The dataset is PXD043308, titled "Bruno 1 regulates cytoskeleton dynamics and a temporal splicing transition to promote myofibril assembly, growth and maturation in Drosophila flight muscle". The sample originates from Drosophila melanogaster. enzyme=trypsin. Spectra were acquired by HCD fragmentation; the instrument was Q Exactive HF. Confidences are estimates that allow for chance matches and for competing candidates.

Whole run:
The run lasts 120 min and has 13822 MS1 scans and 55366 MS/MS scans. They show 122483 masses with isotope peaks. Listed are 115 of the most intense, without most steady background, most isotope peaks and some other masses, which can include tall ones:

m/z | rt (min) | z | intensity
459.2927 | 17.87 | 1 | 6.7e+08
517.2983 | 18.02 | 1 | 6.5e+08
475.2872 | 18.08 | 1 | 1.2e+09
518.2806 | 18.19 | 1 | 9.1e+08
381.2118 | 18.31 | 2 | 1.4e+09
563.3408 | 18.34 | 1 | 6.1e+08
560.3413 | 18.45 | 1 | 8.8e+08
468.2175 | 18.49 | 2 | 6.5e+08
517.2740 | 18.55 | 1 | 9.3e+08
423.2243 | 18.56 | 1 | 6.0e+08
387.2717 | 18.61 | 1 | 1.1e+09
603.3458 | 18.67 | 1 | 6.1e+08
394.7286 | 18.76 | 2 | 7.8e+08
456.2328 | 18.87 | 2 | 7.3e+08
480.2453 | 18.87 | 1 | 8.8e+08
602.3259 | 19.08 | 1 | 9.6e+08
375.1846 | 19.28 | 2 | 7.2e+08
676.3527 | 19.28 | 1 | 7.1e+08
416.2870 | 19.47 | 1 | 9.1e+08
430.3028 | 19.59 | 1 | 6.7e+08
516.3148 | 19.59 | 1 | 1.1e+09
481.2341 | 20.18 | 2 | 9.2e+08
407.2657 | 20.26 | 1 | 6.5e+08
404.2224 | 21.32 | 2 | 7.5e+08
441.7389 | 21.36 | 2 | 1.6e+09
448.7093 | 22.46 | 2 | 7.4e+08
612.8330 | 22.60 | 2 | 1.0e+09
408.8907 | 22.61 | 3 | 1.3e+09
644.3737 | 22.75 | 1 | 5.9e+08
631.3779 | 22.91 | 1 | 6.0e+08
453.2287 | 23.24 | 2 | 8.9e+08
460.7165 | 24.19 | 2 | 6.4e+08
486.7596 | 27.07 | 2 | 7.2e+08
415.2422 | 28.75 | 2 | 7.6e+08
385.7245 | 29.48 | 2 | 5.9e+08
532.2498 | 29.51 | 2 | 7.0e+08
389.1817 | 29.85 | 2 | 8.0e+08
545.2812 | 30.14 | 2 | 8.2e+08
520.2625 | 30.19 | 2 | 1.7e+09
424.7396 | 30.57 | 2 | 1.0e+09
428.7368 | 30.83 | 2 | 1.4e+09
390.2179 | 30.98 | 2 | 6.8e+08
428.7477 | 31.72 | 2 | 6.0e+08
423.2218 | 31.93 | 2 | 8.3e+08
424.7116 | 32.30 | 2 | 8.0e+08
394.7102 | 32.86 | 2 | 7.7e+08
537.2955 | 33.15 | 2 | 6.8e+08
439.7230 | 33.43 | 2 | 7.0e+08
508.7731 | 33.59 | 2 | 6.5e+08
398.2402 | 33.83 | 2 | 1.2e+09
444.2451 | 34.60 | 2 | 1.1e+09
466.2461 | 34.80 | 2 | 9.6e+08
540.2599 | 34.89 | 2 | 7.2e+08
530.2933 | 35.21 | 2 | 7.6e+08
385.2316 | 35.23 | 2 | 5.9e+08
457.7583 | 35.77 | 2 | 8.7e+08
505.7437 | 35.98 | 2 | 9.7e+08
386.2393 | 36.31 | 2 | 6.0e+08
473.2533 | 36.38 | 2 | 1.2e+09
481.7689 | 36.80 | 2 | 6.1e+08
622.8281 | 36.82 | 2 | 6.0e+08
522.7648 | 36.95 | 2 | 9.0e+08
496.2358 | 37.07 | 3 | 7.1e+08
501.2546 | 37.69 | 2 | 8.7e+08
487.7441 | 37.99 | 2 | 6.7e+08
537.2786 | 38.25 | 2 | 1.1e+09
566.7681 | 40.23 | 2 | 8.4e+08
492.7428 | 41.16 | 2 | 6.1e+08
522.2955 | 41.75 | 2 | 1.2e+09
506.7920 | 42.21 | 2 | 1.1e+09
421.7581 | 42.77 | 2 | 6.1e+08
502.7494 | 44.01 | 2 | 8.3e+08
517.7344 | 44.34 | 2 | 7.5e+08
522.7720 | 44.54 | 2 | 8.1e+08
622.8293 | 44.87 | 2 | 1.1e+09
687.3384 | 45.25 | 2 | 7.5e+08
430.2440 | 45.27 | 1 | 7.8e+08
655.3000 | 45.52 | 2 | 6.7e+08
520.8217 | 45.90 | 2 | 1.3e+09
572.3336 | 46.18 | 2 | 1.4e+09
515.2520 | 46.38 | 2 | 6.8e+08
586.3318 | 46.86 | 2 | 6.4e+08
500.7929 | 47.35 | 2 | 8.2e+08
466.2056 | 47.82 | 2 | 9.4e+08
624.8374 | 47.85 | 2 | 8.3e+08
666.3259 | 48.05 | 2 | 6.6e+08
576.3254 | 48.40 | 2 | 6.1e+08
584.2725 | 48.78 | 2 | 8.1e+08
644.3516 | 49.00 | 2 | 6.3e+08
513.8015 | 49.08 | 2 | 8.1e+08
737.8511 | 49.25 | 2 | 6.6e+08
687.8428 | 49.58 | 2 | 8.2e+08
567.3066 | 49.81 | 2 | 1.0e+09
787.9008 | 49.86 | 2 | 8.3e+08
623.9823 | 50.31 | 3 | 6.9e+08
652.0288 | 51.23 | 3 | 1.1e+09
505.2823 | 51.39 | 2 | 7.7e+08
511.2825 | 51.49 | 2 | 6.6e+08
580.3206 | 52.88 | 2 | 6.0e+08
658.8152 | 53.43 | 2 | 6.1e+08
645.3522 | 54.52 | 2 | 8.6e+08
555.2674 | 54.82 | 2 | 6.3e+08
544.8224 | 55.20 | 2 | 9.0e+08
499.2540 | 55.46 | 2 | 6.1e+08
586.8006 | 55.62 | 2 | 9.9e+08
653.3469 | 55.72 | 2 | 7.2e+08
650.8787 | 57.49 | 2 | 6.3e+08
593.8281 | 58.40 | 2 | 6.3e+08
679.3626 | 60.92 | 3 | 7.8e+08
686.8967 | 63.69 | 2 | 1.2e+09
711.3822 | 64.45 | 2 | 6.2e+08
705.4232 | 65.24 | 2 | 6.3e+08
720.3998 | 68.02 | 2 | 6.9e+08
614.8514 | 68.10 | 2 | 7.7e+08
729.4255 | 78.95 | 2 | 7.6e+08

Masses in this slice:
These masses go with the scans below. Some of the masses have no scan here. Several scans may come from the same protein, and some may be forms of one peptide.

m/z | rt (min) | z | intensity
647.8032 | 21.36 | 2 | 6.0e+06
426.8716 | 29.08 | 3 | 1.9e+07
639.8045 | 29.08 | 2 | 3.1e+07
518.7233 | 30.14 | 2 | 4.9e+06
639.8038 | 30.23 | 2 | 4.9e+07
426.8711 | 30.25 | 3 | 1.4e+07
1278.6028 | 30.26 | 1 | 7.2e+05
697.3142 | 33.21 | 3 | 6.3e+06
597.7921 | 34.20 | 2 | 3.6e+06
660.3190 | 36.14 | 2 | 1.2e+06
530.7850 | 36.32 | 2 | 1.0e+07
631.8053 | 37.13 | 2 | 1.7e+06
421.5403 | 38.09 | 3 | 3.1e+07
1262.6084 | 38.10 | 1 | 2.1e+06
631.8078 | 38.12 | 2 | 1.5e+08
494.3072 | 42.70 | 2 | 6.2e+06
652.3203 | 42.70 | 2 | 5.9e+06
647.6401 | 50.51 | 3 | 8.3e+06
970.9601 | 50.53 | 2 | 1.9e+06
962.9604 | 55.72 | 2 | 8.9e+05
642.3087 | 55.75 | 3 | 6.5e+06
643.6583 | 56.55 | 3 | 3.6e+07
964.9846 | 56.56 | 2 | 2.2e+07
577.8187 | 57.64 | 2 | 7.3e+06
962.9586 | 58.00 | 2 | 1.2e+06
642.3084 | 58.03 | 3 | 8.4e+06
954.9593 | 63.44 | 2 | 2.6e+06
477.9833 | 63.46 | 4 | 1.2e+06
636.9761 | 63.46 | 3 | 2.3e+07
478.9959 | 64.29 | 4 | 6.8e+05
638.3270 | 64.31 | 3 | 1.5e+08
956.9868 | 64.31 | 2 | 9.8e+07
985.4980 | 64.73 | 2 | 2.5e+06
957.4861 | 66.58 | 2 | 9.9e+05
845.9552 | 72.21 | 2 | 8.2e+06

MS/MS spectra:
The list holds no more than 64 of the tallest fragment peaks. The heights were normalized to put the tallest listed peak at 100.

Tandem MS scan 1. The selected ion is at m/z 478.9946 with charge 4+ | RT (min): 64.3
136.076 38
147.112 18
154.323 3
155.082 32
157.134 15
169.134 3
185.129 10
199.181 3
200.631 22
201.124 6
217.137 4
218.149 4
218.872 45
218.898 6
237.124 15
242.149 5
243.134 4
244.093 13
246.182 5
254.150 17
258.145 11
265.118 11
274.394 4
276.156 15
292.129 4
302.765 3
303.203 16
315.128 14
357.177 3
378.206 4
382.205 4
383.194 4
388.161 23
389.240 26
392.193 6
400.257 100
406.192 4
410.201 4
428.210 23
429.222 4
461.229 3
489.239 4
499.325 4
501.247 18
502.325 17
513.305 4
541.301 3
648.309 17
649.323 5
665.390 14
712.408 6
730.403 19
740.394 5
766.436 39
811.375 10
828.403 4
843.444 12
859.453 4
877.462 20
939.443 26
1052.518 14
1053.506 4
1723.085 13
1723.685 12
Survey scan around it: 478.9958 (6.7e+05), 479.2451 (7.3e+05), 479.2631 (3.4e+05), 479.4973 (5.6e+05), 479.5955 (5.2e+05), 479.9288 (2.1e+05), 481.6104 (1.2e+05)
Peak assignments: 136.076 immonium Y | 147.112 y1 | 155.082 int(PG) | 200.631 y4 2+ | 242.149 int(QI) | 246.182 y2 | 254.150 int(VPG) | 292.129 int(YQ) | 303.203 y3 | 382.205 y14 4+ | 388.161 b3 | 400.257 y4 | 406.192 b6 2+ | 499.325 y5 | 501.247 b4 | 648.309 b5 | 712.408 y8-H2O | 730.403 y8 | 811.375 b6 | 843.444 y9-H2O | 939.443 b7 | 1052.518 b8
Best candidate: SYHIFYQIMSGSVPGVK
Chance of being right: 0.99

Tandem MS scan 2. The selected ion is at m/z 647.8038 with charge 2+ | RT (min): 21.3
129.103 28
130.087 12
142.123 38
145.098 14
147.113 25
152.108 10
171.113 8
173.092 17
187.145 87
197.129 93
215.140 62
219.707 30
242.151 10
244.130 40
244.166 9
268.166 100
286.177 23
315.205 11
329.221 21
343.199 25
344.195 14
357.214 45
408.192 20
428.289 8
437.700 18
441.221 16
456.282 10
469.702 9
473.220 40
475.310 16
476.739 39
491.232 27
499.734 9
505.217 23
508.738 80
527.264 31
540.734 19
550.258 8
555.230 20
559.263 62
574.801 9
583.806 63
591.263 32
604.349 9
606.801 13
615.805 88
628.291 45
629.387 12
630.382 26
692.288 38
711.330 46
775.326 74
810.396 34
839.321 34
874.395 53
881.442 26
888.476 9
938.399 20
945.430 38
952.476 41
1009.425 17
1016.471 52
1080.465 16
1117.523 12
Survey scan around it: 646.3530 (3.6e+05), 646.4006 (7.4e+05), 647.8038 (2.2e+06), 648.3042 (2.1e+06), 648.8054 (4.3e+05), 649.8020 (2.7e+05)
Peak assignments: 129.103 y1-H2O | 130.087 y1-NH3 | 147.113 y1 | 187.145 a2 | 197.129 b2-H2O | 215.140 b2 | 242.151 int(AAV) | 244.130 int(TAA) | 268.166 b3-H2O | 286.177 b3 | 329.221 a4 | 343.199 int(TAAV) | 344.195 y4-CH4SO | 357.214 b4 | 408.192 y4 | 428.289 a5 | 437.700 y8-CH4SO 2+ | 456.282 b5 | 469.702 y8 2+ | 473.220 y9-CH4SO 2+ | 505.217 y9 2+ | 508.738 y10-CH4SO 2+ | 540.734 y10 2+ | 559.263 y11-CH4SO 2+ | 591.263 y11 2+ | 615.805 prec-CH4SO 2+ | 775.326 y7-CH4SO | 839.321 y7 | 874.395 y8-CH4SO | 938.399 y8 | 945.430 y9-CH4SO | 1009.425 y9 | 1016.471 y10-CH4SO | 1080.465 y10 | 1117.523 y11-CH4SO
Best candidate: ITAAVMHM(diox)GGM(ox)K
Chance of being right: 0.45
Close rivals: ITAAVM(diox)HMGGM(ox)K 0.40
The peaks do not settle the modification site.

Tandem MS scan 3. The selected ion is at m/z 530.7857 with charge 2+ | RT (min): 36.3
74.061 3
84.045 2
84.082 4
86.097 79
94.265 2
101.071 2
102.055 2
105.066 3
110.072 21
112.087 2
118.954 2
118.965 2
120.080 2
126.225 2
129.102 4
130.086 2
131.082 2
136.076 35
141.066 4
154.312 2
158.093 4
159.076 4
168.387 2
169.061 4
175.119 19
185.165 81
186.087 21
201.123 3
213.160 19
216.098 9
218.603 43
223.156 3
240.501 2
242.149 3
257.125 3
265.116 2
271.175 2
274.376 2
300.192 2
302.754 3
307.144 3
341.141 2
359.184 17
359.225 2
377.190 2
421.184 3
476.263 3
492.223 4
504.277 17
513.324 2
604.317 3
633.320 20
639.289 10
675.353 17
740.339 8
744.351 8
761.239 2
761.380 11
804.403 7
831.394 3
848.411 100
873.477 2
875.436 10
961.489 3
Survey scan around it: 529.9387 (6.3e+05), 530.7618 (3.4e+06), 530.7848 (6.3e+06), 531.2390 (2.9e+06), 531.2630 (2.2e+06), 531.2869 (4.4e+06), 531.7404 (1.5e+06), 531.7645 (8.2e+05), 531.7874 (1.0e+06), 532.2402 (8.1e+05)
Peak assignments: 84.045 immonium E-H2O | 86.097 immonium L/I | 101.071 immonium Q | 102.055 immonium E | 112.087 immonium R-NH3 | 158.093 y1-NH3 | 175.119 y1 | 185.165 a2 | 201.123 int(IS) | 213.160 b2 | 216.098 int(SQ) | 300.192 b3 | 504.277 y4 | 633.320 y5 | 744.351 y6-NH3 | 761.380 y6 | 848.411 y7 | 961.489 y8
Best candidate: VISQQ(deam)SLER
Chance of being right: 0.99

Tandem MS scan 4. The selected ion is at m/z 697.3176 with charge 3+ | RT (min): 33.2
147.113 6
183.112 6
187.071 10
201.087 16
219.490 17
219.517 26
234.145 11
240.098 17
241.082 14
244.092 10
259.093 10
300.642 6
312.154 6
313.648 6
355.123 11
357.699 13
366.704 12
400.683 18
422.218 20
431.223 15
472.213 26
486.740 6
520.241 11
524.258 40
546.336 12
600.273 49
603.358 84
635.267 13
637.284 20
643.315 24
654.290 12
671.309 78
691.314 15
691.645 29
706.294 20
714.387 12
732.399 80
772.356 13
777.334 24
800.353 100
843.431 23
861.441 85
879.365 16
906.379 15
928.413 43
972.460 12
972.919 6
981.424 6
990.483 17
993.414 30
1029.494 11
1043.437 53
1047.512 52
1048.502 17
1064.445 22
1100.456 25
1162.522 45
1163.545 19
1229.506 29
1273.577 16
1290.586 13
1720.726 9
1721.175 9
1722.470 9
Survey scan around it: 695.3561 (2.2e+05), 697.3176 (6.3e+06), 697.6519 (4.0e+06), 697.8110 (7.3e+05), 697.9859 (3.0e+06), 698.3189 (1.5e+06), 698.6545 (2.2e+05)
Peak assignments: 147.113 y1 | 187.071 int(GE) | 201.087 int(AE) | 234.145 y2 | 241.082 int(EE-H2O) | 244.092 int(QD) | 259.093 int(EE) | 300.642 b5 2+ | 357.699 y7-H2O 2+ | 366.704 y7 2+ | 400.683 b7 2+ | 422.218 y8-H2O 2+ | 431.223 y8 2+ | 472.213 b4 | 486.740 y9-H2O 2+ | 524.258 y10 2+ | 546.336 y5 | 600.273 b5 | 603.358 y6 | 637.284 y12-NH3 2+ | 643.315 a6 | 654.290 b6-NH3 | 671.309 b6 | 691.314 prec-H2O 3+ | 691.645 prec-NH3 3+ | 714.387 y7-H2O | 732.399 y7 | 772.356 a7 | 800.353 b7 | 843.431 y8-H2O | 861.441 y8 | 879.365 b16 2+ | 928.413 b8 | 990.483 y9 | 1029.494 y10-H2O | 1043.437 b9 | 1047.512 y10 | 1100.456 b10 | 1162.522 y11 | 1229.506 b11 | 1273.577 y12-NH3 | 1290.586 y12
Best candidate: GREEQAEQDGEEEGGRVSK
Chance of being right: 0.98

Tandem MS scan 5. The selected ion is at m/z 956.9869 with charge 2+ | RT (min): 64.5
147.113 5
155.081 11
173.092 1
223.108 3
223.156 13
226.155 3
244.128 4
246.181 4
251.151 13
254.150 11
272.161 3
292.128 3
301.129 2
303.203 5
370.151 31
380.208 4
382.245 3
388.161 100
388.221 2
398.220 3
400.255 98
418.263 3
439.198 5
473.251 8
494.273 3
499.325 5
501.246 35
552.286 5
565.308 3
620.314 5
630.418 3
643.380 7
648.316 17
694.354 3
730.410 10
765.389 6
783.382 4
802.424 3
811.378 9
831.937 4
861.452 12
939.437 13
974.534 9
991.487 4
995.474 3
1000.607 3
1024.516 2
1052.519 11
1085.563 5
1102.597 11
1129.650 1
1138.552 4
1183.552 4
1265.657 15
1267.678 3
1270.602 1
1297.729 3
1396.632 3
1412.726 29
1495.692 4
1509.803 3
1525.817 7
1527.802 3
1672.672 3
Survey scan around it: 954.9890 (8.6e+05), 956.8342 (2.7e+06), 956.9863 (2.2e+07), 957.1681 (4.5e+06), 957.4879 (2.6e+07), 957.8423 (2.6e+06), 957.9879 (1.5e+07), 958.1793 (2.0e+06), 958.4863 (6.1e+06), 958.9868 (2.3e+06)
Same neutral mass as scan 1, in a different charge state and at about the same time. Recurring here: scan 1's b7, b8, y1, y2, y3, y4, y5 and y8.
Peak assignments: 147.113 y1 | 155.081 int(PG) | 223.108 a2 | 223.156 int(HI-CO) | 244.128 int(GSV) | 246.181 y2 | 251.151 int(HI) | 254.150 int(VPG) | 292.128 int(YQ) | 301.129 int(YH) | 303.203 y3 | 370.151 b3-H2O | 382.245 y4-H2O | 388.161 b3 | 398.220 int(HIF) | 400.255 y4 | 439.198 int(FYQ) | 473.251 a4 | 499.325 y5 | 501.246 b4 | 552.286 int(IFYQ) | 643.380 y7 | 648.316 b5 | 730.410 y8 | 783.382 a6 | 811.378 b6 | 831.937 y15 2+ | 861.452 y9 | 939.437 b7 | 974.534 y10 | 1052.519 b8 | 1085.563 y11-NH3 | 1102.597 y11 | 1183.552 b9 | 1265.657 y12 | 1270.602 b10 | 1396.632 b12-H2O | 1412.726 y13 | 1525.817 y14
Best candidate: SYHIFYQIMSGSVPGVK
Chance of being right: 0.99

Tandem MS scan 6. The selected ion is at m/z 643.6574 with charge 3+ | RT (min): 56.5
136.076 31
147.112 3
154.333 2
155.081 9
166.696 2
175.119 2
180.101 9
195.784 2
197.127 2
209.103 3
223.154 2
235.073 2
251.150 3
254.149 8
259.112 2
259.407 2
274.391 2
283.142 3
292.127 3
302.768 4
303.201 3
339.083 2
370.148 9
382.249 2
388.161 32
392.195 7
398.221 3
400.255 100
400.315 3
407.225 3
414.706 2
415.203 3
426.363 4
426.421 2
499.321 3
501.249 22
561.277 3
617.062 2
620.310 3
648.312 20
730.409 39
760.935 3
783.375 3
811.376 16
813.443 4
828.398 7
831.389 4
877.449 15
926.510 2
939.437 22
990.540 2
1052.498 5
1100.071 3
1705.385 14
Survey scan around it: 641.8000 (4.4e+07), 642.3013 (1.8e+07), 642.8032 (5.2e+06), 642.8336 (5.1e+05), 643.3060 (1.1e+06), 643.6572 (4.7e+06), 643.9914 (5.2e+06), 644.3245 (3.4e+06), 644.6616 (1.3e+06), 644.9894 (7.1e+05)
Compared with scan 5, this peptide measures about 15.99 Da heavier. The peaks in common include that scan's b5, b6, b7, y1, y3, y4, y5 and y8. Moved by the same mass: scan 5's y9 to 877.449, y10 to 990.540.
Peak assignments: 136.076 immonium Y | 147.112 y1 | 155.081 int(PG) | 197.127 int(VP) | 223.154 int(HI-CO) | 235.073 int(M(ox)S) | 251.150 int(HI) | 254.149 int(VPG) | 292.127 int(YQ) | 303.201 y3 | 370.148 b3-H2O | 388.161 b3 | 398.221 int(HIF) | 400.255 y4 | 499.321 y5 | 501.249 b4 | 561.277 int(YHIF) | 648.312 b5 | 730.409 y8 | 811.376 b6 | 813.443 y9-CH4SO | 877.449 y9 | 939.437 b7 | 990.540 y10
Best candidate: SYHIFYQIM(ox)SGSVPGVK
Chance of being right: 0.99

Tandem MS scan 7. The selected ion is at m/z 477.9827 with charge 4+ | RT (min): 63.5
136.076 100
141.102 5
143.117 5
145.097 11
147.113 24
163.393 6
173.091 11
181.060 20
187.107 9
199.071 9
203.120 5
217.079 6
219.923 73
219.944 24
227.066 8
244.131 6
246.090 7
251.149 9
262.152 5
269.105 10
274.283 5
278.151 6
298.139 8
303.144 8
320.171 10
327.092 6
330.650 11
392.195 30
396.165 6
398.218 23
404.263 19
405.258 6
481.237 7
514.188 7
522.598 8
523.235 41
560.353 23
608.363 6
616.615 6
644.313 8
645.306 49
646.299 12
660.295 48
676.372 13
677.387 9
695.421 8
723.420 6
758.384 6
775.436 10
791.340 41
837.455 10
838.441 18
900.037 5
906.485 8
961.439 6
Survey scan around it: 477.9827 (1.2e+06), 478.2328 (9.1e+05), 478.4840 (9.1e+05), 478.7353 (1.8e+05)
Peak assignments: 136.076 immonium Y | 145.097 int(TA-CO) | 147.113 y1 | 173.091 int(TA) | 217.079 a2 | 227.066 b2-H2O | 244.131 int(TAA) | 246.090 int(MGG) | 269.105 int(MH) | 278.151 y2 | 320.171 int(YR) | 330.650 y6 2+ | 392.195 y4 | 396.165 y7 2+ | 522.598 y14 3+ | 523.235 y5 | 660.295 y6 | 758.384 b6-H2O | 791.340 y7 | 961.439 y9
Best candidate: EDVYRITAAVMHMGGMK
Chance of being right: 0.99

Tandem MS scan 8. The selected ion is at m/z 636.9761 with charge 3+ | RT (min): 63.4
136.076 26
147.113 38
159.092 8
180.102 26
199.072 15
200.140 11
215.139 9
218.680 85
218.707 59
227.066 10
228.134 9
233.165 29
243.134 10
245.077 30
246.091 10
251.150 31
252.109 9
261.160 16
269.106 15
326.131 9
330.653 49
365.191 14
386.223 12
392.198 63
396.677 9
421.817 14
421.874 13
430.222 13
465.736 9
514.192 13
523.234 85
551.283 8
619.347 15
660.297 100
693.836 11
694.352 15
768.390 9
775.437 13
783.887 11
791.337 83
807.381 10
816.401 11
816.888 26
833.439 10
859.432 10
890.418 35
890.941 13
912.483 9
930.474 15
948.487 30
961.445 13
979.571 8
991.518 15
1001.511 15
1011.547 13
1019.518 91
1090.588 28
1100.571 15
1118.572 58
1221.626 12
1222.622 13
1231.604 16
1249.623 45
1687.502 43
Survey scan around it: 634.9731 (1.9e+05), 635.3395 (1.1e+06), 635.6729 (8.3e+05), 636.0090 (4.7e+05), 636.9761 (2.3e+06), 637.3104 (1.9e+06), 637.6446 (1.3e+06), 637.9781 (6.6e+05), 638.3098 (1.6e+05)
The same neutral mass as scan 7, in a different charge state and at about the same time. Recurring here: that scan's y1, y4, y5, y6, y6 2+, y7 and y9.
Peak assignments: 136.076 immonium Y | 147.113 y1 | 215.139 int(IT) | 227.066 b2-H2O | 245.077 b2 | 246.091 int(MGG) | 269.106 int(MH) | 326.131 b3-H2O | 330.653 y6 2+ | 392.198 y4 | 430.222 b7-H2O 2+ | 465.736 b8-H2O 2+ | 523.234 y5 | 551.283 b10-NH3 2+ | 660.297 y6 | 693.836 b12 2+ | 791.337 y7 | 807.381 b15-H2O 2+ | 816.401 b15 2+ | 859.432 b7-H2O | 890.418 y8 | 930.474 b8-H2O | 948.487 b8 | 961.445 y9 | 991.518 a9 | 1001.511 b9-H2O | 1019.518 b9 | 1090.588 a10 | 1100.571 b10-H2O | 1118.572 b10 | 1221.626 a11 | 1222.622 a11 isotope | 1231.604 b11-H2O | 1249.623 b11
Best candidate: EDVYRITAAVMHMGGMK
Chance of being right: 0.99

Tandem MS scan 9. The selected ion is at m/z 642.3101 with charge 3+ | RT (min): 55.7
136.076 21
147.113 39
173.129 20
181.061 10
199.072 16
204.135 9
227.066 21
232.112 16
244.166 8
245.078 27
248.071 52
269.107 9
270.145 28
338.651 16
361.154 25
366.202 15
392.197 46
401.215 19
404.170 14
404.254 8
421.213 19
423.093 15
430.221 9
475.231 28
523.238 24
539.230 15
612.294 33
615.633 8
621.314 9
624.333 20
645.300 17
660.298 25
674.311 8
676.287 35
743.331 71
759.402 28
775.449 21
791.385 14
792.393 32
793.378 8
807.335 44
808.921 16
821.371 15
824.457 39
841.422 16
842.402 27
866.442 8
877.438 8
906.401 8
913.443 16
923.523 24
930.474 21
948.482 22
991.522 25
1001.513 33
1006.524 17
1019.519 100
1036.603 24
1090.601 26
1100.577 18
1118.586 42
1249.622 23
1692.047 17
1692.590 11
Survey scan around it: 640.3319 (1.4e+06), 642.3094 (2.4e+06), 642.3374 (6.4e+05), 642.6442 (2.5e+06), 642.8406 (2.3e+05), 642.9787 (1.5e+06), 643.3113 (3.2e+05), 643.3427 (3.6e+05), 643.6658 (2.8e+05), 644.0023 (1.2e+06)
Compared with scan 8, the neutral mass is about 16.00 Da heavier. Shared peaks include scan 8's b2, b8, b9, b10, b11, y1 and y4. Moved by the same mass, divided by the ion's charge: that scan's y5 to 539.230, y6 to 676.287, y6 2+ to 338.651, y7 to 807.335, y8 to 906.401.
Peak assignments: 136.076 immonium Y | 147.113 y1 | 227.066 b2-H2O | 245.078 b2 | 269.107 int(MH) | 338.651 y6 2+ | 392.197 y4 | 404.170 y7 2+ | 430.221 b7-H2O 2+ | 475.231 y5-CH4SO | 539.230 y5 | 612.294 y6-CH4SO | 645.300 b5-H2O | 676.287 y6 | 743.331 y7-CH4SO | 791.385 y14 2+ | 807.335 y7 | 842.402 y8-CH4SO | 877.438 b7 | 906.401 y8 | 913.443 y9-CH4SO | 930.474 b8-H2O | 948.482 b8 | 991.522 a9 | 1001.513 b9-H2O | 1019.519 b9 | 1100.577 b10-H2O | 1118.586 b10 | 1249.622 b11
Best candidate: EDVYRITAAVMHM(ox)GGMK
Chance of being right: 0.95
Another precursor seems to contribute: SC(cam)LVSLGYSIGK (2+), giving 204.135 y2 | 248.071 b2 | 361.154 b3 | 404.254 y4 | 624.333 y6 | 824.457 y8 | 923.523 y9 | 1036.603 y10

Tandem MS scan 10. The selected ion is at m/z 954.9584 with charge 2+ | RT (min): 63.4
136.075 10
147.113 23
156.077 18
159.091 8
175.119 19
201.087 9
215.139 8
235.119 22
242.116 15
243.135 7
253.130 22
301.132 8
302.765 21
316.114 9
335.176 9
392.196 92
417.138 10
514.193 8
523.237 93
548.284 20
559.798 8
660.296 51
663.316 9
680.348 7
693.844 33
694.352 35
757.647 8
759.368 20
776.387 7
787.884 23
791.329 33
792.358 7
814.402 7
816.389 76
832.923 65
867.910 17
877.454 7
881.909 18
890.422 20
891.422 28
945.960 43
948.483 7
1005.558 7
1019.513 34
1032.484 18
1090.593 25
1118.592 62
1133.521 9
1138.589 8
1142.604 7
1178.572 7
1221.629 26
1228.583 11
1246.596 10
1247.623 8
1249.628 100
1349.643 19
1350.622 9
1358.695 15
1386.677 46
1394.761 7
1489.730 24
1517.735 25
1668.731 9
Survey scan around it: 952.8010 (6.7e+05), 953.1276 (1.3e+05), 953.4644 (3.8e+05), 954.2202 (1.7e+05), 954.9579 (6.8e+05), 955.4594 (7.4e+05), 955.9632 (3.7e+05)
The same neutral mass as scan 7, in a different charge state and at about the same time. Shared peaks include that scan's y1, y4, y5, y6 and y7.
Peak assignments: 136.075 immonium Y | 147.113 y1 | 215.139 int(IT) | 335.176 y3 | 392.196 y4 | 523.237 y5 | 559.798 b10 2+ | 660.296 y6 | 663.316 b5 | 693.844 b12 2+ | 759.368 b13 2+ | 776.387 b6 | 787.884 b14 2+ | 791.329 y7 | 816.389 b15 2+ | 832.923 y15 2+ | 877.454 b7 | 881.909 b16 2+ | 890.422 y8 | 945.960 prec-H2O 2+ | 948.483 b8 | 1019.513 b9 | 1032.484 y10 | 1090.593 a10 | 1118.592 b10 | 1133.521 y11 | 1221.629 a11 | 1228.583 y12-H2O | 1246.596 y12 | 1249.628 b11 | 1358.695 a12 | 1386.677 b12 | 1489.730 a13 | 1517.735 b13
Best candidate: EDVYRITAAVMHMGGMK
Chance of being right: 0.99

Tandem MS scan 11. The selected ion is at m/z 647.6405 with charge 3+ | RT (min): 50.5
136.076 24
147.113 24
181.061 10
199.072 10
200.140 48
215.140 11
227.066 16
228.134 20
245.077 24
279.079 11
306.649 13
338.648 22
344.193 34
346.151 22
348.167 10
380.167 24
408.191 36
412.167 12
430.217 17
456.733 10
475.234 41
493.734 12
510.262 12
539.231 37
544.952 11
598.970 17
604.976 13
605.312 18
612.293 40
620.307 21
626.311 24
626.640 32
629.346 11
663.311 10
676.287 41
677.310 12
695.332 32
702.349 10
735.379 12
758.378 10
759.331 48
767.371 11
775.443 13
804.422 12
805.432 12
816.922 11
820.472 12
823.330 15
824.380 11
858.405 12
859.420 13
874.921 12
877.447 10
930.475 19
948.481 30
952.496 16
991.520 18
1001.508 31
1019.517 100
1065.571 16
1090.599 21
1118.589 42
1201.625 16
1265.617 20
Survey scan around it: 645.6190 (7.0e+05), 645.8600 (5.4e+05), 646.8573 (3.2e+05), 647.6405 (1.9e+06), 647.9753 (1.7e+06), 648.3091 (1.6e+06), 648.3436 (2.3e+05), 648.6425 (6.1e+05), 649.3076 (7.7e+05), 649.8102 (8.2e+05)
Compared with scan 9, this peptide measures about 15.99 Da heavier. Recurring here: that scan's b7, b8, b9, b10, y1, y5, y6 and y6 2+. Shifted by that mass, divided by the ion's charge: scan 9's b11 to 1265.617, y4 to 408.191, y7 to 823.330, y7 2+ to 412.167.
Peak assignments: 136.076 immonium Y | 147.113 y1 | 215.140 int(IT) | 227.066 b2-H2O | 245.077 b2 | 306.649 y6-CH4SO 2+ | 338.648 y6 2+ | 344.193 y4-CH4SO | 380.167 y7-CH4SO 2+ | 408.191 y4 | 412.167 y7 2+ | 430.217 b7-H2O 2+ | 475.234 y5-CH4SO | 510.262 b9 2+ | 539.231 y5 | 612.293 y6-CH4SO | 626.311 prec-CH4SO 3+ | 626.640 prec-CH4SO 3+ isotope | 663.311 b5 | 676.287 y6 | 758.378 b6-H2O | 759.331 y7-CH4SO | 767.371 b13 2+ | 823.330 y7 | 824.380 b15 2+ | 859.420 b7-H2O | 877.447 b7 | 930.475 b8-H2O | 948.481 b8 | 991.520 a9 | 1001.508 b9-H2O | 1019.517 b9 | 1118.589 b10 | 1201.625 b11-CH4SO | 1265.617 b11
Best candidate: EDVYRITAAVM(ox)HMGGM(ox)K
Chance of being right: 0.99

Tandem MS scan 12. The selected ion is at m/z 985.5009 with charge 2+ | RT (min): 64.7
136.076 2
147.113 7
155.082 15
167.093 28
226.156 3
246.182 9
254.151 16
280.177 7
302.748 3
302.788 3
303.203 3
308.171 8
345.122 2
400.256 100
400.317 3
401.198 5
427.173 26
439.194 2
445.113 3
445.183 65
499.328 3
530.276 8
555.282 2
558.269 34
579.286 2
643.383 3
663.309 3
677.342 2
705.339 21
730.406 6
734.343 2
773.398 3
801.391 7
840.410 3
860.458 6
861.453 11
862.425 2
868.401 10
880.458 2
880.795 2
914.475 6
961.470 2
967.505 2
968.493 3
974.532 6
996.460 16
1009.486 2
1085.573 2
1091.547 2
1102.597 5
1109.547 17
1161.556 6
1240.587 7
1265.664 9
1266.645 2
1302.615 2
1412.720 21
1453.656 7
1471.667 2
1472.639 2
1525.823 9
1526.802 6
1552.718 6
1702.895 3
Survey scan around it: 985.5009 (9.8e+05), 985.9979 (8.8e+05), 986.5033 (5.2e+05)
Relative to scan 5, the neutral mass is about 57.03 Da heavier. The peaks in common include that scan's y7, y8, y9, y10, y11, y12, y13 and y14. Shifted by that mass: scan 5's b3 to 445.183, b4 to 558.269, b5 to 705.339, b6 to 868.401, b7 to 996.460.
Peak assignments: 136.076 immonium Y | 147.113 y1 | 155.082 int(PG) | 246.182 y2 | 254.151 int(VPG) | 280.177 int(H(cam)I-CO) | 303.203 y3 | 308.171 int(H(cam)I) | 400.256 y4 | 427.173 b3-H2O | 445.183 b3 | 499.328 y5 | 530.276 a4 | 555.282 b8 2+ | 558.269 b4 | 643.383 y7 | 677.342 a5 | 705.339 b5 | 730.406 y8 | 840.410 a6 | 860.458 y15 2+ | 861.453 y9 | 868.401 b6 | 974.532 y10 | 996.460 b7 | 1085.573 y11-NH3 | 1091.547 b8-H2O | 1102.597 y11 | 1109.547 b8 | 1240.587 b9 | 1265.664 y12 | 1412.720 y13 | 1453.656 b12-H2O | 1471.667 b12 | 1525.823 y14 | 1552.718 b13-H2O | 1702.895 y15-NH3
Best candidate: SYH(cam)IFYQIMSGSVPGVK
Chance of being right: 0.70

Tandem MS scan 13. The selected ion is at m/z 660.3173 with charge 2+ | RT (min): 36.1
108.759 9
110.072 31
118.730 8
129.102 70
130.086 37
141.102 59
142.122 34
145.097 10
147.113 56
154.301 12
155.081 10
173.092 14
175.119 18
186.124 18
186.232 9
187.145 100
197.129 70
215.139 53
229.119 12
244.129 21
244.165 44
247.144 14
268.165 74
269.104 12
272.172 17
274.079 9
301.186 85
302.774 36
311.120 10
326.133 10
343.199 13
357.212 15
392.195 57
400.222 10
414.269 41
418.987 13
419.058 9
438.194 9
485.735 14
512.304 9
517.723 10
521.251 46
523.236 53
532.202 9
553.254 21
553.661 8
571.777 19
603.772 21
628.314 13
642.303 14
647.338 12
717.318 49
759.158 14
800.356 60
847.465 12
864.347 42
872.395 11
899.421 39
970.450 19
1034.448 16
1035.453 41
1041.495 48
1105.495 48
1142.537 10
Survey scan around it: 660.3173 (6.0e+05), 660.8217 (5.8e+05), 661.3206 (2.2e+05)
Against scan 7, this peptide measures about 589.28 Da lighter. Recurring here: that scan's y1, y4 and y5.
Peak assignments: 110.072 immonium H | 129.102 y1-H2O | 130.086 y1-NH3 | 145.097 int(TA-CO) | 147.113 y1 | 155.081 int(TA-H2O) | 173.092 int(TA) | 187.145 a2 | 197.129 b2-H2O | 215.139 b2 | 244.129 int(TAA) | 268.165 b3-H2O | 343.199 int(TAAV) | 357.212 b4 | 392.195 y4 | 485.735 y9-CH4SO 2+ | 517.723 y9 2+ | 521.251 y10-CH4SO 2+ | 523.236 y5 | 553.254 y10 2+ | 571.777 y11-CH4SO 2+ | 603.772 y11 2+ | 628.314 prec-CH4SO 2+ | 717.318 y6 | 800.356 y7-CH4SO | 864.347 y7 | 899.421 y8-CH4SO | 1034.448 y9 | 1041.495 y10-CH4SO | 1105.495 y10 | 1142.537 y11-CH4SO
Best candidate: ITAAVM(ox)H(cam)MGGMK
Chance of being right: 0.75

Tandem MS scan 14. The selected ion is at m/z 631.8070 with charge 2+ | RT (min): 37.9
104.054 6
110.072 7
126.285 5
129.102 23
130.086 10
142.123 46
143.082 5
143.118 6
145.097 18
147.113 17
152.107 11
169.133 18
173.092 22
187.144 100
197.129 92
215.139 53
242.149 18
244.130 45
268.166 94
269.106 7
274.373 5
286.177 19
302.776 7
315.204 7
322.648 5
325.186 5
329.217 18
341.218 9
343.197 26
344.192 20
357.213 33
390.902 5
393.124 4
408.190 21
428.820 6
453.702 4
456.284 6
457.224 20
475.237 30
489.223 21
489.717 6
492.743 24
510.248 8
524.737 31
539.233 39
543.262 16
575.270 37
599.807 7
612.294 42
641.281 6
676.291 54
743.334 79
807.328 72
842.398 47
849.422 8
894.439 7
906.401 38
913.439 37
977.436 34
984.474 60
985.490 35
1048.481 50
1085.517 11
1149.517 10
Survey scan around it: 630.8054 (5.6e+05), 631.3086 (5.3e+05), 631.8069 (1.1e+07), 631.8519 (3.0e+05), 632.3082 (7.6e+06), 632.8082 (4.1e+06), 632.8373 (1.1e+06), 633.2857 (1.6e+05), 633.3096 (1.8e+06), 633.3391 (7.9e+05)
Against scan 9, this peptide measures about 662.31 Da lighter. The peaks in common include that scan's y1, y5, y6, y7 and y8. Moved by the same mass: that scan's b8 to 286.177 (b3 here), b9 to 357.213 (b4 here), b10 to 456.284 (b5 here).
Peak assignments: 104.054 immonium M | 110.072 immonium H | 129.102 y1-H2O | 130.086 y1-NH3 | 143.082 int(AA) | 145.097 int(TA-CO) | 147.113 y1 | 173.092 int(TA) | 187.144 a2 | 197.129 b2-H2O | 215.139 b2 | 242.149 int(AAV) | 244.130 int(TAA) | 268.166 b3-H2O | 269.106 int(MH) | 286.177 b3 | 329.217 a4 | 343.197 int(TAAV) | 344.192 y4-CH4SO | 357.213 b4 | 393.124 int(MGGM(ox)) | 408.190 y4 | 453.702 y8 2+ | 456.284 b5 | 457.224 y9-CH4SO 2+ | 475.237 y5-CH4SO | 489.223 y9 2+ | 492.743 y10-CH4SO 2+ | 524.737 y10 2+ | 539.233 y5 | 543.262 y11-CH4SO 2+ | 575.270 y11 2+ | 599.807 prec-CH4SO 2+ | 612.294 y6-CH4SO | 676.291 y6 | 743.334 y7-CH4SO | 807.328 y7 | 842.398 y8-CH4SO | 894.439 b9-H2O | 906.401 y8 | 913.439 y9-CH4SO | 977.436 y9 | 984.474 y10-CH4SO | 1048.481 y10 | 1085.517 y11-CH4SO | 1149.517 y11
Best candidate: ITAAVMHMGGM(ox)K
Chance of being right: 0.95

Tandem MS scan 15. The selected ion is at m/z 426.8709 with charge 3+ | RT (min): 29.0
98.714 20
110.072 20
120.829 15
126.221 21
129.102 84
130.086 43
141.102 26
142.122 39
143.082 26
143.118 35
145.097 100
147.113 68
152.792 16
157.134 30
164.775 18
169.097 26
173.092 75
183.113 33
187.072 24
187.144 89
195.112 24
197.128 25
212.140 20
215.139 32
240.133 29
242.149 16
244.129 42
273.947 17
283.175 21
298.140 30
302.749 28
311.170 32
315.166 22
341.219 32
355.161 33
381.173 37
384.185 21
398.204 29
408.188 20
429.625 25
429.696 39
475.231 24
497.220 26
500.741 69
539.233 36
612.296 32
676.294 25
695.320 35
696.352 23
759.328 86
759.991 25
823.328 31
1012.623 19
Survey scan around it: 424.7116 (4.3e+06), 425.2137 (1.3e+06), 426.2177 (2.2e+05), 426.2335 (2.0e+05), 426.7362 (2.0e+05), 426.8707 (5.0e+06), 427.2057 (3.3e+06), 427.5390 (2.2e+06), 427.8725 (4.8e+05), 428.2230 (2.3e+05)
Compared with scan 14, the neutral mass is about 15.99 Da heavier. Shared peaks include scan 14's b2, y1, y4, y5 and y6. Moved by the same mass, divided by the ion's charge: scan 14's y7 to 823.328, y9 2+ to 497.220.
Peak assignments: 110.072 immonium H | 129.102 y1-H2O | 130.086 y1-NH3 | 147.113 y1 | 187.144 a2 | 197.128 b2-H2O | 215.139 b2 | 242.149 int(AAV) | 244.129 int(TAA) | 408.188 y4 | 475.231 y5-CH4SO | 497.220 y9 2+ | 539.233 y5 | 612.296 y6-CH4SO | 676.294 y6 | 759.328 y7-CH4SO | 823.328 y7
Best candidate: ITAAVM(ox)HMGGM(ox)K
Chance of being right: 0.90
Close rivals: ITAAVM(ox)HM(ox)GGMK 0.10
The peaks do not settle the modification site.

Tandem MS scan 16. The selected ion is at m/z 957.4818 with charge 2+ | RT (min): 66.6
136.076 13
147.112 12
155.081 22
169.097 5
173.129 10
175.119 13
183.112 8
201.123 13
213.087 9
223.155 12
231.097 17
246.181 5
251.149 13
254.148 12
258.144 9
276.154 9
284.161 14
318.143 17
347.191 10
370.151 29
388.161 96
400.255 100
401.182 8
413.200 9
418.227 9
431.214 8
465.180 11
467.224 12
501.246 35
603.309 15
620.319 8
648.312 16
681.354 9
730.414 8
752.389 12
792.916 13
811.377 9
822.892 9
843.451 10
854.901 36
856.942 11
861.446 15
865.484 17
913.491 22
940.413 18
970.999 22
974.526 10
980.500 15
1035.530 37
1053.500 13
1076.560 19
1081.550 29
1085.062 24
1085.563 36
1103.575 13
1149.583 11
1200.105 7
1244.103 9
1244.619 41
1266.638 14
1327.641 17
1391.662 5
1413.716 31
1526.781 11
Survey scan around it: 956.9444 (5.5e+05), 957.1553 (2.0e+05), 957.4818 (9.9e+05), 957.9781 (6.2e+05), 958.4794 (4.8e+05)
Relative to scan 5, this peptide measures about 0.99 Da heavier. The peaks in common include scan 5's b5, b6, y1, y2, y4, y8, y9 and y10. Moved by the same mass: that scan's b7 to 940.413, b8 to 1053.500, y11 to 1103.575, y12 to 1266.638, y13 to 1413.716.
Peak assignments: 136.076 immonium Y | 147.112 y1 | 155.081 int(PG) | 223.155 int(HI-CO) | 246.181 y2 | 251.149 int(HI) | 254.148 int(VPG) | 284.161 int(SVP) | 370.151 b3-H2O | 388.161 b3 | 400.255 y4 | 501.246 b4 | 620.319 a5 | 648.312 b5 | 730.414 y8 | 811.377 b6 | 861.446 y9 | 940.413 b7 | 974.526 y10 | 1053.500 b8 | 1085.563 y11-H2O | 1103.575 y11 | 1266.638 y12 | 1413.716 y13 | 1526.781 y14
Best candidate: SYHIFYQ(deam)IMSGSVPGVK
Chance of being right: 0.99

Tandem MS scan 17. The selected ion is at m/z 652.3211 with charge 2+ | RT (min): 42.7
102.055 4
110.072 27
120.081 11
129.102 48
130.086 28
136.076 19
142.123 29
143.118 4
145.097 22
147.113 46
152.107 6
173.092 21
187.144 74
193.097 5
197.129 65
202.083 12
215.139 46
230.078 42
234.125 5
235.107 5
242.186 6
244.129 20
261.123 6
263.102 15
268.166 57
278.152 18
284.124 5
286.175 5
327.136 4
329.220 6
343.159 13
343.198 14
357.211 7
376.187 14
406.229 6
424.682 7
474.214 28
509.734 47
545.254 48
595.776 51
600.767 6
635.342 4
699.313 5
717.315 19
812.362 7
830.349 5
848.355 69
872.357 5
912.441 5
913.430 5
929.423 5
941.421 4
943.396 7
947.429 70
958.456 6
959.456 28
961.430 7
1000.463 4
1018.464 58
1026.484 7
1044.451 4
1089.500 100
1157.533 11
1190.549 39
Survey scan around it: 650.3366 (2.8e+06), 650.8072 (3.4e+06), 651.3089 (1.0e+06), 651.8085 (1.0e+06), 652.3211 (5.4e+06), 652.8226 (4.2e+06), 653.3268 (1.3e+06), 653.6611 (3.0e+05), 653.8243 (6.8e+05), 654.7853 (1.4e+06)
Against scan 15, the neutral mass is about 25.04 Da heavier. Recurring here: that scan's b2 and y1. Shifted by that mass, divided by the ion's charge: that scan's y7 to 848.355, y9 2+ to 509.734.
Peak assignments: 110.072 immonium H | 129.102 y1-H2O | 130.086 y1-NH3 | 145.097 int(TA-CO) | 147.113 y1 | 173.092 int(TA) | 187.144 a2 | 197.129 b2-H2O | 215.139 b2 | 244.129 int(TAA) | 261.123 y2-NH3 | 268.166 b3-H2O | 278.152 y2 | 286.175 b3 | 329.220 a4 | 343.198 int(TAAV) | 357.211 b4 | 424.682 y7 2+ | 474.214 y8 2+ | 509.734 y9 2+ | 545.254 y10 2+ | 595.776 y11 2+ | 717.315 y6 | 848.355 y7 | 912.441 b8 | 947.429 y8 | 1018.464 y9 | 1026.484 b10 | 1089.500 y10 | 1157.533 b11 | 1190.549 y11
Best candidate: ITAAVMH(cam)MGGMK
Chance of being right: 0.65
Close rivals: ITAAVMHM(cam)GGMK 0.05
The peaks do not settle the modification site.

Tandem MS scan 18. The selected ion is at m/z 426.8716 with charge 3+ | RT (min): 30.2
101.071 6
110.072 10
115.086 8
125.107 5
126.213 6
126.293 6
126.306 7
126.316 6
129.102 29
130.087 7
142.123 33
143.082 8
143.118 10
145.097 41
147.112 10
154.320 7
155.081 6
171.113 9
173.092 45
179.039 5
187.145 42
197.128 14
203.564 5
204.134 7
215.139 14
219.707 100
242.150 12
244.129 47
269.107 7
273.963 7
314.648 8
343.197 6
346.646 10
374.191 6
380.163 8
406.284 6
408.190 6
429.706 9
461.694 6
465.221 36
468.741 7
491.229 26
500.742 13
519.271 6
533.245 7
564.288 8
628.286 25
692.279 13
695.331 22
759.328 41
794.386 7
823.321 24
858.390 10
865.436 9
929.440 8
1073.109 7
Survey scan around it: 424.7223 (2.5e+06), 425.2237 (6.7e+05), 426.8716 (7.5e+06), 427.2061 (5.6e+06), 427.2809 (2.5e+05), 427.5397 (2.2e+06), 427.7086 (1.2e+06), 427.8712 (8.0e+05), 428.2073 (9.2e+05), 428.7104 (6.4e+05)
The same precursor as scan 15. A modification may sit on another residue here, which would move the fragments between the two sites. Recurring here: scan 15's b2, y1, y4 and y7.
Peak assignments: 110.072 immonium H | 129.102 y1-H2O | 130.087 y1-NH3 | 147.112 y1 | 187.145 a2 | 197.128 b2-H2O | 215.139 b2 | 314.648 y6-CH4SO 2+ | 346.646 y6 2+ | 408.190 y4 | 461.694 y8 2+ | 491.229 y5-CH4SO | 628.286 y6-CH4SO | 692.279 y6 | 759.328 y7-CH4SO | 823.321 y7 | 858.390 y8-CH4SO
Best candidate: ITAAVMHM(ox)GGM(ox)K
Chance of being right: 0.99

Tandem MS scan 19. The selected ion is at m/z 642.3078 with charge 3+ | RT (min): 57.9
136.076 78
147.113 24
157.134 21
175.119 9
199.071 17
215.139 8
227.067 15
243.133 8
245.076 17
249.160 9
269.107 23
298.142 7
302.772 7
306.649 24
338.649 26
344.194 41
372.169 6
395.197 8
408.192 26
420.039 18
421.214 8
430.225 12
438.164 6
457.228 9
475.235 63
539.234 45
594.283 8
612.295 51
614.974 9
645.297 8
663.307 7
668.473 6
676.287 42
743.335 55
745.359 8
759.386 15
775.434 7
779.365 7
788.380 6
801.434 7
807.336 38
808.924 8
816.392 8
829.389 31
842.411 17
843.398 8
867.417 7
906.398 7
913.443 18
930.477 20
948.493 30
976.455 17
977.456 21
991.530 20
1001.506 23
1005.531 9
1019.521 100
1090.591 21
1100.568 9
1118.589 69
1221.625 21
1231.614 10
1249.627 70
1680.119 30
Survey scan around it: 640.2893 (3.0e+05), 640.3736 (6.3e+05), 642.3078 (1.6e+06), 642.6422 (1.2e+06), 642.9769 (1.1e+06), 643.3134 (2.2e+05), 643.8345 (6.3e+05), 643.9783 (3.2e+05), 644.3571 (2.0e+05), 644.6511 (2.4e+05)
The same precursor as scan 9, but 2 min later. A modification may sit on another residue here, which would move the fragments between the two sites. Recurring here: that scan's b10, b11, y1, y5, y6, y6 2+, y7 and y8.
Peak assignments: 136.076 immonium Y | 147.113 y1 | 215.139 int(IT) | 227.067 b2-H2O | 245.076 b2 | 269.107 int(MH) | 306.649 y6-CH4SO 2+ | 338.649 y6 2+ | 344.194 y4-CH4SO | 408.192 y4 | 430.225 b7-H2O 2+ | 475.235 y5-CH4SO | 539.234 y5 | 612.295 y6-CH4SO | 645.297 b5-H2O | 663.307 b5 | 676.287 y6 | 743.335 y7-CH4SO | 779.365 b14-NH3 2+ | 807.336 y7 | 816.392 b15 2+ | 906.398 y8 | 913.443 y9-CH4SO | 930.477 b8-H2O | 948.493 b8 | 1001.506 b9-H2O | 1019.521 b9 | 1090.591 a10 | 1100.568 b10-H2O | 1118.589 b10 | 1221.625 a11 | 1231.614 b11-H2O | 1249.627 b11
Best candidate: EDVYRITAAVMHMGGM(ox)K
Chance of being right: 0.99

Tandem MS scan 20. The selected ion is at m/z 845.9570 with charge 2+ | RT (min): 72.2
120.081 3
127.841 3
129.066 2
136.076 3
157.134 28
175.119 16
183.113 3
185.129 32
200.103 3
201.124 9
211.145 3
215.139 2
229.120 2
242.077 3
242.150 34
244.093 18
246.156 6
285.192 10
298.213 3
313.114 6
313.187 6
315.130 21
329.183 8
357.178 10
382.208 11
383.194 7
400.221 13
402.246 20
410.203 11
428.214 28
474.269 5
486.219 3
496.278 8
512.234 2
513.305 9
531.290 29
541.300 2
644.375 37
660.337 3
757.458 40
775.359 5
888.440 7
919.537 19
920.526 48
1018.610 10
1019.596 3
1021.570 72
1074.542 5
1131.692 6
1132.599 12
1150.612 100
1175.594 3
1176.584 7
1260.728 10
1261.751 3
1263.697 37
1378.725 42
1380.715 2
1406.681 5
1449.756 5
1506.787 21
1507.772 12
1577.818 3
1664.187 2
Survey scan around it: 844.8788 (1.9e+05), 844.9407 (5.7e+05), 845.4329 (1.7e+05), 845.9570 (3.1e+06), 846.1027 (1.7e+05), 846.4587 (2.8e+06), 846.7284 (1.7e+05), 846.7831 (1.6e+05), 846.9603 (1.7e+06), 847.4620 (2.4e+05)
Peak assignments: 129.066 int(AG) | 136.076 immonium Y | 157.134 a2 | 175.119 y1 | 185.129 b2 | 200.103 int(AGA) | 201.124 int(DI-CO) | 229.120 int(DI) | 242.150 b3 | 244.093 int(GAD) | 246.156 y2 | 285.192 a4 | 313.187 b4 | 315.130 int(AGAD) | 357.178 int(EK(fo)A) | 400.221 a5 | 402.246 y3 | 410.203 b5-H2O | 428.214 b5 | 513.305 a6 | 531.290 y4 | 541.300 b6 | 644.375 y5 | 757.458 y6 | 920.526 y7 | 1021.570 y8 | 1132.599 y9-H2O | 1150.612 y9 | 1263.697 y10 | 1378.725 y11 | 1449.756 y12 | 1506.787 y13 | 1577.818 y14
Best candidate: LAGADIETYLLEK(fo)AR
Chance of being right: 0.90

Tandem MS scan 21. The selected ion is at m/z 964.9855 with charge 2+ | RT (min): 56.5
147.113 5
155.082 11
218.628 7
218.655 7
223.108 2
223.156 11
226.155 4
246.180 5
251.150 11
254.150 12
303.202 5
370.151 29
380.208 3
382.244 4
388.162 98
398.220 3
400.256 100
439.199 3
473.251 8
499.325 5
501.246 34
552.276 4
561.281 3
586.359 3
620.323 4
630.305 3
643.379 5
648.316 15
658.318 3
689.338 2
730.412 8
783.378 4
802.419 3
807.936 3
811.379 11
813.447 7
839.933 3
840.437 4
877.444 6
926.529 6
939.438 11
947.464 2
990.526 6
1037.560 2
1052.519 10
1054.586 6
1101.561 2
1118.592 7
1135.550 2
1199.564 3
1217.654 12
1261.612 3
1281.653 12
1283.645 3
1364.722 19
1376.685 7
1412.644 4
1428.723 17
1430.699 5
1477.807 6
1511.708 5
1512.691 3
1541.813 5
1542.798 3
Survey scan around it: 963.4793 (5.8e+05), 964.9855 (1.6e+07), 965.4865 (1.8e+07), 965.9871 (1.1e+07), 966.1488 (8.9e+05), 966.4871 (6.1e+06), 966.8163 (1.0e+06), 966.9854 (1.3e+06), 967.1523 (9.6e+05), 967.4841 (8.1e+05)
Same neutral mass as scan 6, in a different charge state and at about the same time. The peaks in common include that scan's b7, y1, y3, y4, y5, y8, y9 and y10.
Peak assignments: 147.113 y1 | 155.082 int(PG) | 223.108 a2 | 223.156 int(HI-CO) | 246.180 y2 | 251.150 int(HI) | 254.150 int(VPG) | 303.202 y3 | 370.151 b3-H2O | 382.244 y4-H2O | 388.162 b3 | 398.220 int(HIF) | 400.256 y4 | 439.199 int(FYQ) | 473.251 a4 | 499.325 y5 | 501.246 b4 | 561.281 int(YHIF) | 586.359 y6 | 620.323 a5 | 630.305 b5-H2O | 643.379 y7 | 648.316 b5 | 730.412 y8 | 807.936 y15-CH4SO 2+ | 811.379 b6 | 813.447 y9-CH4SO | 839.933 y15 2+ | 840.437 y15 2+ isotope | 877.444 y9 | 926.529 y10-CH4SO | 939.438 b7 | 990.526 y10 | 1052.519 b8 | 1054.586 y11-CH4SO | 1101.561 y11-NH3 | 1118.592 y11 | 1199.564 b9 | 1217.654 y12-CH4SO | 1281.653 y12 | 1364.722 y13-CH4SO | 1412.644 b12-H2O | 1428.723 y13 | 1477.807 y14-CH4SO | 1511.708 b13-H2O | 1512.691 b13-NH3 | 1541.813 y14
Best candidate: SYHIFYQIM(ox)SGSVPGVK
Chance of being right: 0.99

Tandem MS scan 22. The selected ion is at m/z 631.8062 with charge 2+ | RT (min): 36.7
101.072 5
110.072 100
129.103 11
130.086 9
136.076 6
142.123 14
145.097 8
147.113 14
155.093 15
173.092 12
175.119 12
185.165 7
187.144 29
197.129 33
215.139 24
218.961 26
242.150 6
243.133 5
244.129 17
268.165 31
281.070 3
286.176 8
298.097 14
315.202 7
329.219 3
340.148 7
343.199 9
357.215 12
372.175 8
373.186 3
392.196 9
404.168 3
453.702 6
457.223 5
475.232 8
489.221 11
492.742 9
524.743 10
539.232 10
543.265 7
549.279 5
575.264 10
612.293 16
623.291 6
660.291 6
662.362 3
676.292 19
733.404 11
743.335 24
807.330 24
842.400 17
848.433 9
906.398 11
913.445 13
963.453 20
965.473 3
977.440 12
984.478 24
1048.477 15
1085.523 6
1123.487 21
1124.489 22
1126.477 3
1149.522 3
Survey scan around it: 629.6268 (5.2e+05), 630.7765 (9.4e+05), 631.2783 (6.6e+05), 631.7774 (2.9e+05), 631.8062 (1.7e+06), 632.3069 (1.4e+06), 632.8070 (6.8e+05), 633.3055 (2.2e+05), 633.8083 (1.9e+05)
The same precursor as scan 14. A modification may sit on another residue here, which would move the fragments between the two sites. The peaks in common include scan 14's y8, y8 2+, y9, y9 2+, y10, y10 2+, y11 and y11 2+.
Peak assignments: 110.072 immonium H | 129.103 y1-H2O | 130.086 y1-NH3 | 145.097 int(TA-CO) | 147.113 y1 | 173.092 int(TA) | 187.144 a2 | 197.129 b2-H2O | 215.139 b2 | 242.150 int(AAV) | 244.129 int(TAA) | 268.165 b3-H2O | 286.176 b3 | 329.219 a4 | 343.199 int(TAAV) | 357.215 b4 | 392.196 y4 | 404.168 y7 2+ | 453.702 y8 2+ | 457.223 y9-CH4SO 2+ | 475.232 y5-CH4SO | 489.221 y9 2+ | 492.742 y10-CH4SO 2+ | 524.743 y10 2+ | 539.232 y5 | 543.265 y11-CH4SO 2+ | 575.264 y11 2+ | 612.293 y6-CH4SO | 623.291 prec-NH3 2+ | 676.292 y6 | 743.335 y7-CH4SO | 807.330 y7 | 842.400 y8-CH4SO | 906.398 y8 | 913.445 y9-CH4SO | 977.440 y9 | 984.478 y10-CH4SO | 1048.477 y10 | 1085.523 y11-CH4SO | 1149.522 y11
Best candidate: ITAAVMHM(ox)GGMK
Chance of being right: 0.95
Another precursor seems to contribute: HC(cam)DDALATAMR (2+), giving 175.119 y1 | 298.097 b2 | 549.279 y5 | 662.362 y6 | 733.404 y7 | 848.433 y8 | 963.453 y9 | 1123.487 y10

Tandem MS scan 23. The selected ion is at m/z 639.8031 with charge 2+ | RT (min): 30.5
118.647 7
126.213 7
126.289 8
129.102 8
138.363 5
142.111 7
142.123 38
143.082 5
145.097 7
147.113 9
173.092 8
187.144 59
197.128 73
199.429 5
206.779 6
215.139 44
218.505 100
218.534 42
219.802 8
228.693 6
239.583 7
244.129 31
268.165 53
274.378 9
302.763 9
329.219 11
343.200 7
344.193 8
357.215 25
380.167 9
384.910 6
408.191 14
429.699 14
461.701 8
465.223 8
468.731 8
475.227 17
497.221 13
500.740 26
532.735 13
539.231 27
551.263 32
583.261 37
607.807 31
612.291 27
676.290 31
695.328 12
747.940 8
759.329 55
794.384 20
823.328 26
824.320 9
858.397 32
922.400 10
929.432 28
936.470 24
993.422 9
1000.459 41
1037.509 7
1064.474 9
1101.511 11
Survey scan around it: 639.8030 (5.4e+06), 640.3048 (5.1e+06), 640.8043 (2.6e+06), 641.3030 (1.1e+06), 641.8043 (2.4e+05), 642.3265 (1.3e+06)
Same neutral mass as scan 15, in a different charge state, but 2 min later. The peaks in common include that scan's b2, y1, y4, y5, y6, y7 and y9 2+.
Peak assignments: 129.102 y1-H2O | 147.113 y1 | 187.144 a2 | 197.128 b2-H2O | 215.139 b2 | 244.129 int(TAA) | 268.165 b3-H2O | 329.219 a4 | 343.200 int(TAAV) | 344.193 y4-CH4SO | 357.215 b4 | 408.191 y4 | 429.699 y8-CH4SO 2+ | 461.701 y8 2+ | 465.223 y9-CH4SO 2+ | 497.221 y9 2+ | 500.740 y10-CH4SO 2+ | 532.735 y10 2+ | 539.231 y5 | 551.263 y11-CH4SO 2+ | 583.261 y11 2+ | 607.807 prec-CH4SO 2+ | 612.291 y6-CH4SO | 676.290 y6 | 759.329 y7-CH4SO | 823.328 y7 | 858.397 y8-CH4SO | 922.400 y8 | 929.432 y9-CH4SO | 993.422 y9 | 1064.474 y10 | 1101.511 y11-CH4SO
Best candidate: ITAAVM(ox)HMGGM(ox)K
Chance of being right: 0.98

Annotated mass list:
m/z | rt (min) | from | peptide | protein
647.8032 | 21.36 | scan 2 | ITAAVMHM(diox)GGM(ox)K (site uncertain) | Mhc
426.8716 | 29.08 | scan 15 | ITAAVM(ox)HMGGM(ox)K (site uncertain) | Mhc
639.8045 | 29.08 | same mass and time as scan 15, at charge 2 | ITAAVM(ox)HMGGM(ox)K (site uncertain) | Mhc
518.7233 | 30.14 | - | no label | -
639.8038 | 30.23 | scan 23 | ITAAVM(ox)HMGGM(ox)K | Mhc
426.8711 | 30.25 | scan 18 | ITAAVMHM(ox)GGM(ox)K | Mhc
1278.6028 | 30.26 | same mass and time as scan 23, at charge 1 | ITAAVM(ox)HMGGM(ox)K | Mhc
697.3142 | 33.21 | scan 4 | GREEQAEQDGEEEGGRVSK | Mhc
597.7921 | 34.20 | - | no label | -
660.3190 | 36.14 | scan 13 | ITAAVM(ox)H(cam)MGGMK (uncertain) | Mhc, if the peptide is right
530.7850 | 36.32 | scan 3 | VISQQ(deam)SLER | Mhc
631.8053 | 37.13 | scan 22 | ITAAVMHM(ox)GGMK | Mhc
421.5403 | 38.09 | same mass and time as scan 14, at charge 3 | ITAAVMHMGGM(ox)K | Mhc
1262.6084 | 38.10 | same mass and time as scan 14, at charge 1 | ITAAVMHMGGM(ox)K | Mhc
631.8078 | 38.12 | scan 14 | ITAAVMHMGGM(ox)K | Mhc
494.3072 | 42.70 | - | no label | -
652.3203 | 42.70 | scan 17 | ITAAVMH(cam)MGGMK (uncertain) | Mhc, if the peptide is right
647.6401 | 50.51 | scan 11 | EDVYRITAAVM(ox)HMGGM(ox)K | Mhc
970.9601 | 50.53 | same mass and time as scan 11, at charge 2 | EDVYRITAAVM(ox)HMGGM(ox)K | Mhc
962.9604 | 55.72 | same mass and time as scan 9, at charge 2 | EDVYRITAAVMHM(ox)GGMK | Mhc
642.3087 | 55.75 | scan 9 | EDVYRITAAVMHM(ox)GGMK | Mhc
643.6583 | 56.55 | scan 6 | SYHIFYQIM(ox)SGSVPGVK | Mhc
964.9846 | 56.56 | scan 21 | SYHIFYQIM(ox)SGSVPGVK | Mhc
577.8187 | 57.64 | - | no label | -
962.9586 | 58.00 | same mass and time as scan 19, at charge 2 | EDVYRITAAVMHMGGM(ox)K | Mhc
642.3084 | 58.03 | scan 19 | EDVYRITAAVMHMGGM(ox)K | Mhc
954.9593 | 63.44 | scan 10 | EDVYRITAAVMHMGGMK | Mhc
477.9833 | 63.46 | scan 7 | EDVYRITAAVMHMGGMK | Mhc
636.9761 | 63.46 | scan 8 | EDVYRITAAVMHMGGMK | Mhc
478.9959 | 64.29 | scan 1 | SYHIFYQIMSGSVPGVK | Mhc
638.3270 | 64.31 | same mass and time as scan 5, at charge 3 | SYHIFYQIMSGSVPGVK | Mhc
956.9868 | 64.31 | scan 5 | SYHIFYQIMSGSVPGVK | Mhc
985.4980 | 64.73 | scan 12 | SYH(cam)IFYQIMSGSVPGVK (uncertain) | Mhc, if the peptide is right
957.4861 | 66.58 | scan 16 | SYHIFYQ(deam)IMSGSVPGVK | Mhc
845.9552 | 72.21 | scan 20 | LAGADIETYLLEK(fo)AR | Mhc

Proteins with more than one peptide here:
- Scans 1, 2, 3, 4, 5, 6, 7, 8, 9, 10, 11, 14, 15, 16, 18, 19, 20, 21, 22 and 23: 6 peptides of Myosin heavy chain, muscle (Mhc, P05661). These scans cover residues 257-297, 346-362 and 367-385 of its 1962 residues. Scans 12, 13 and 17 may belong here too.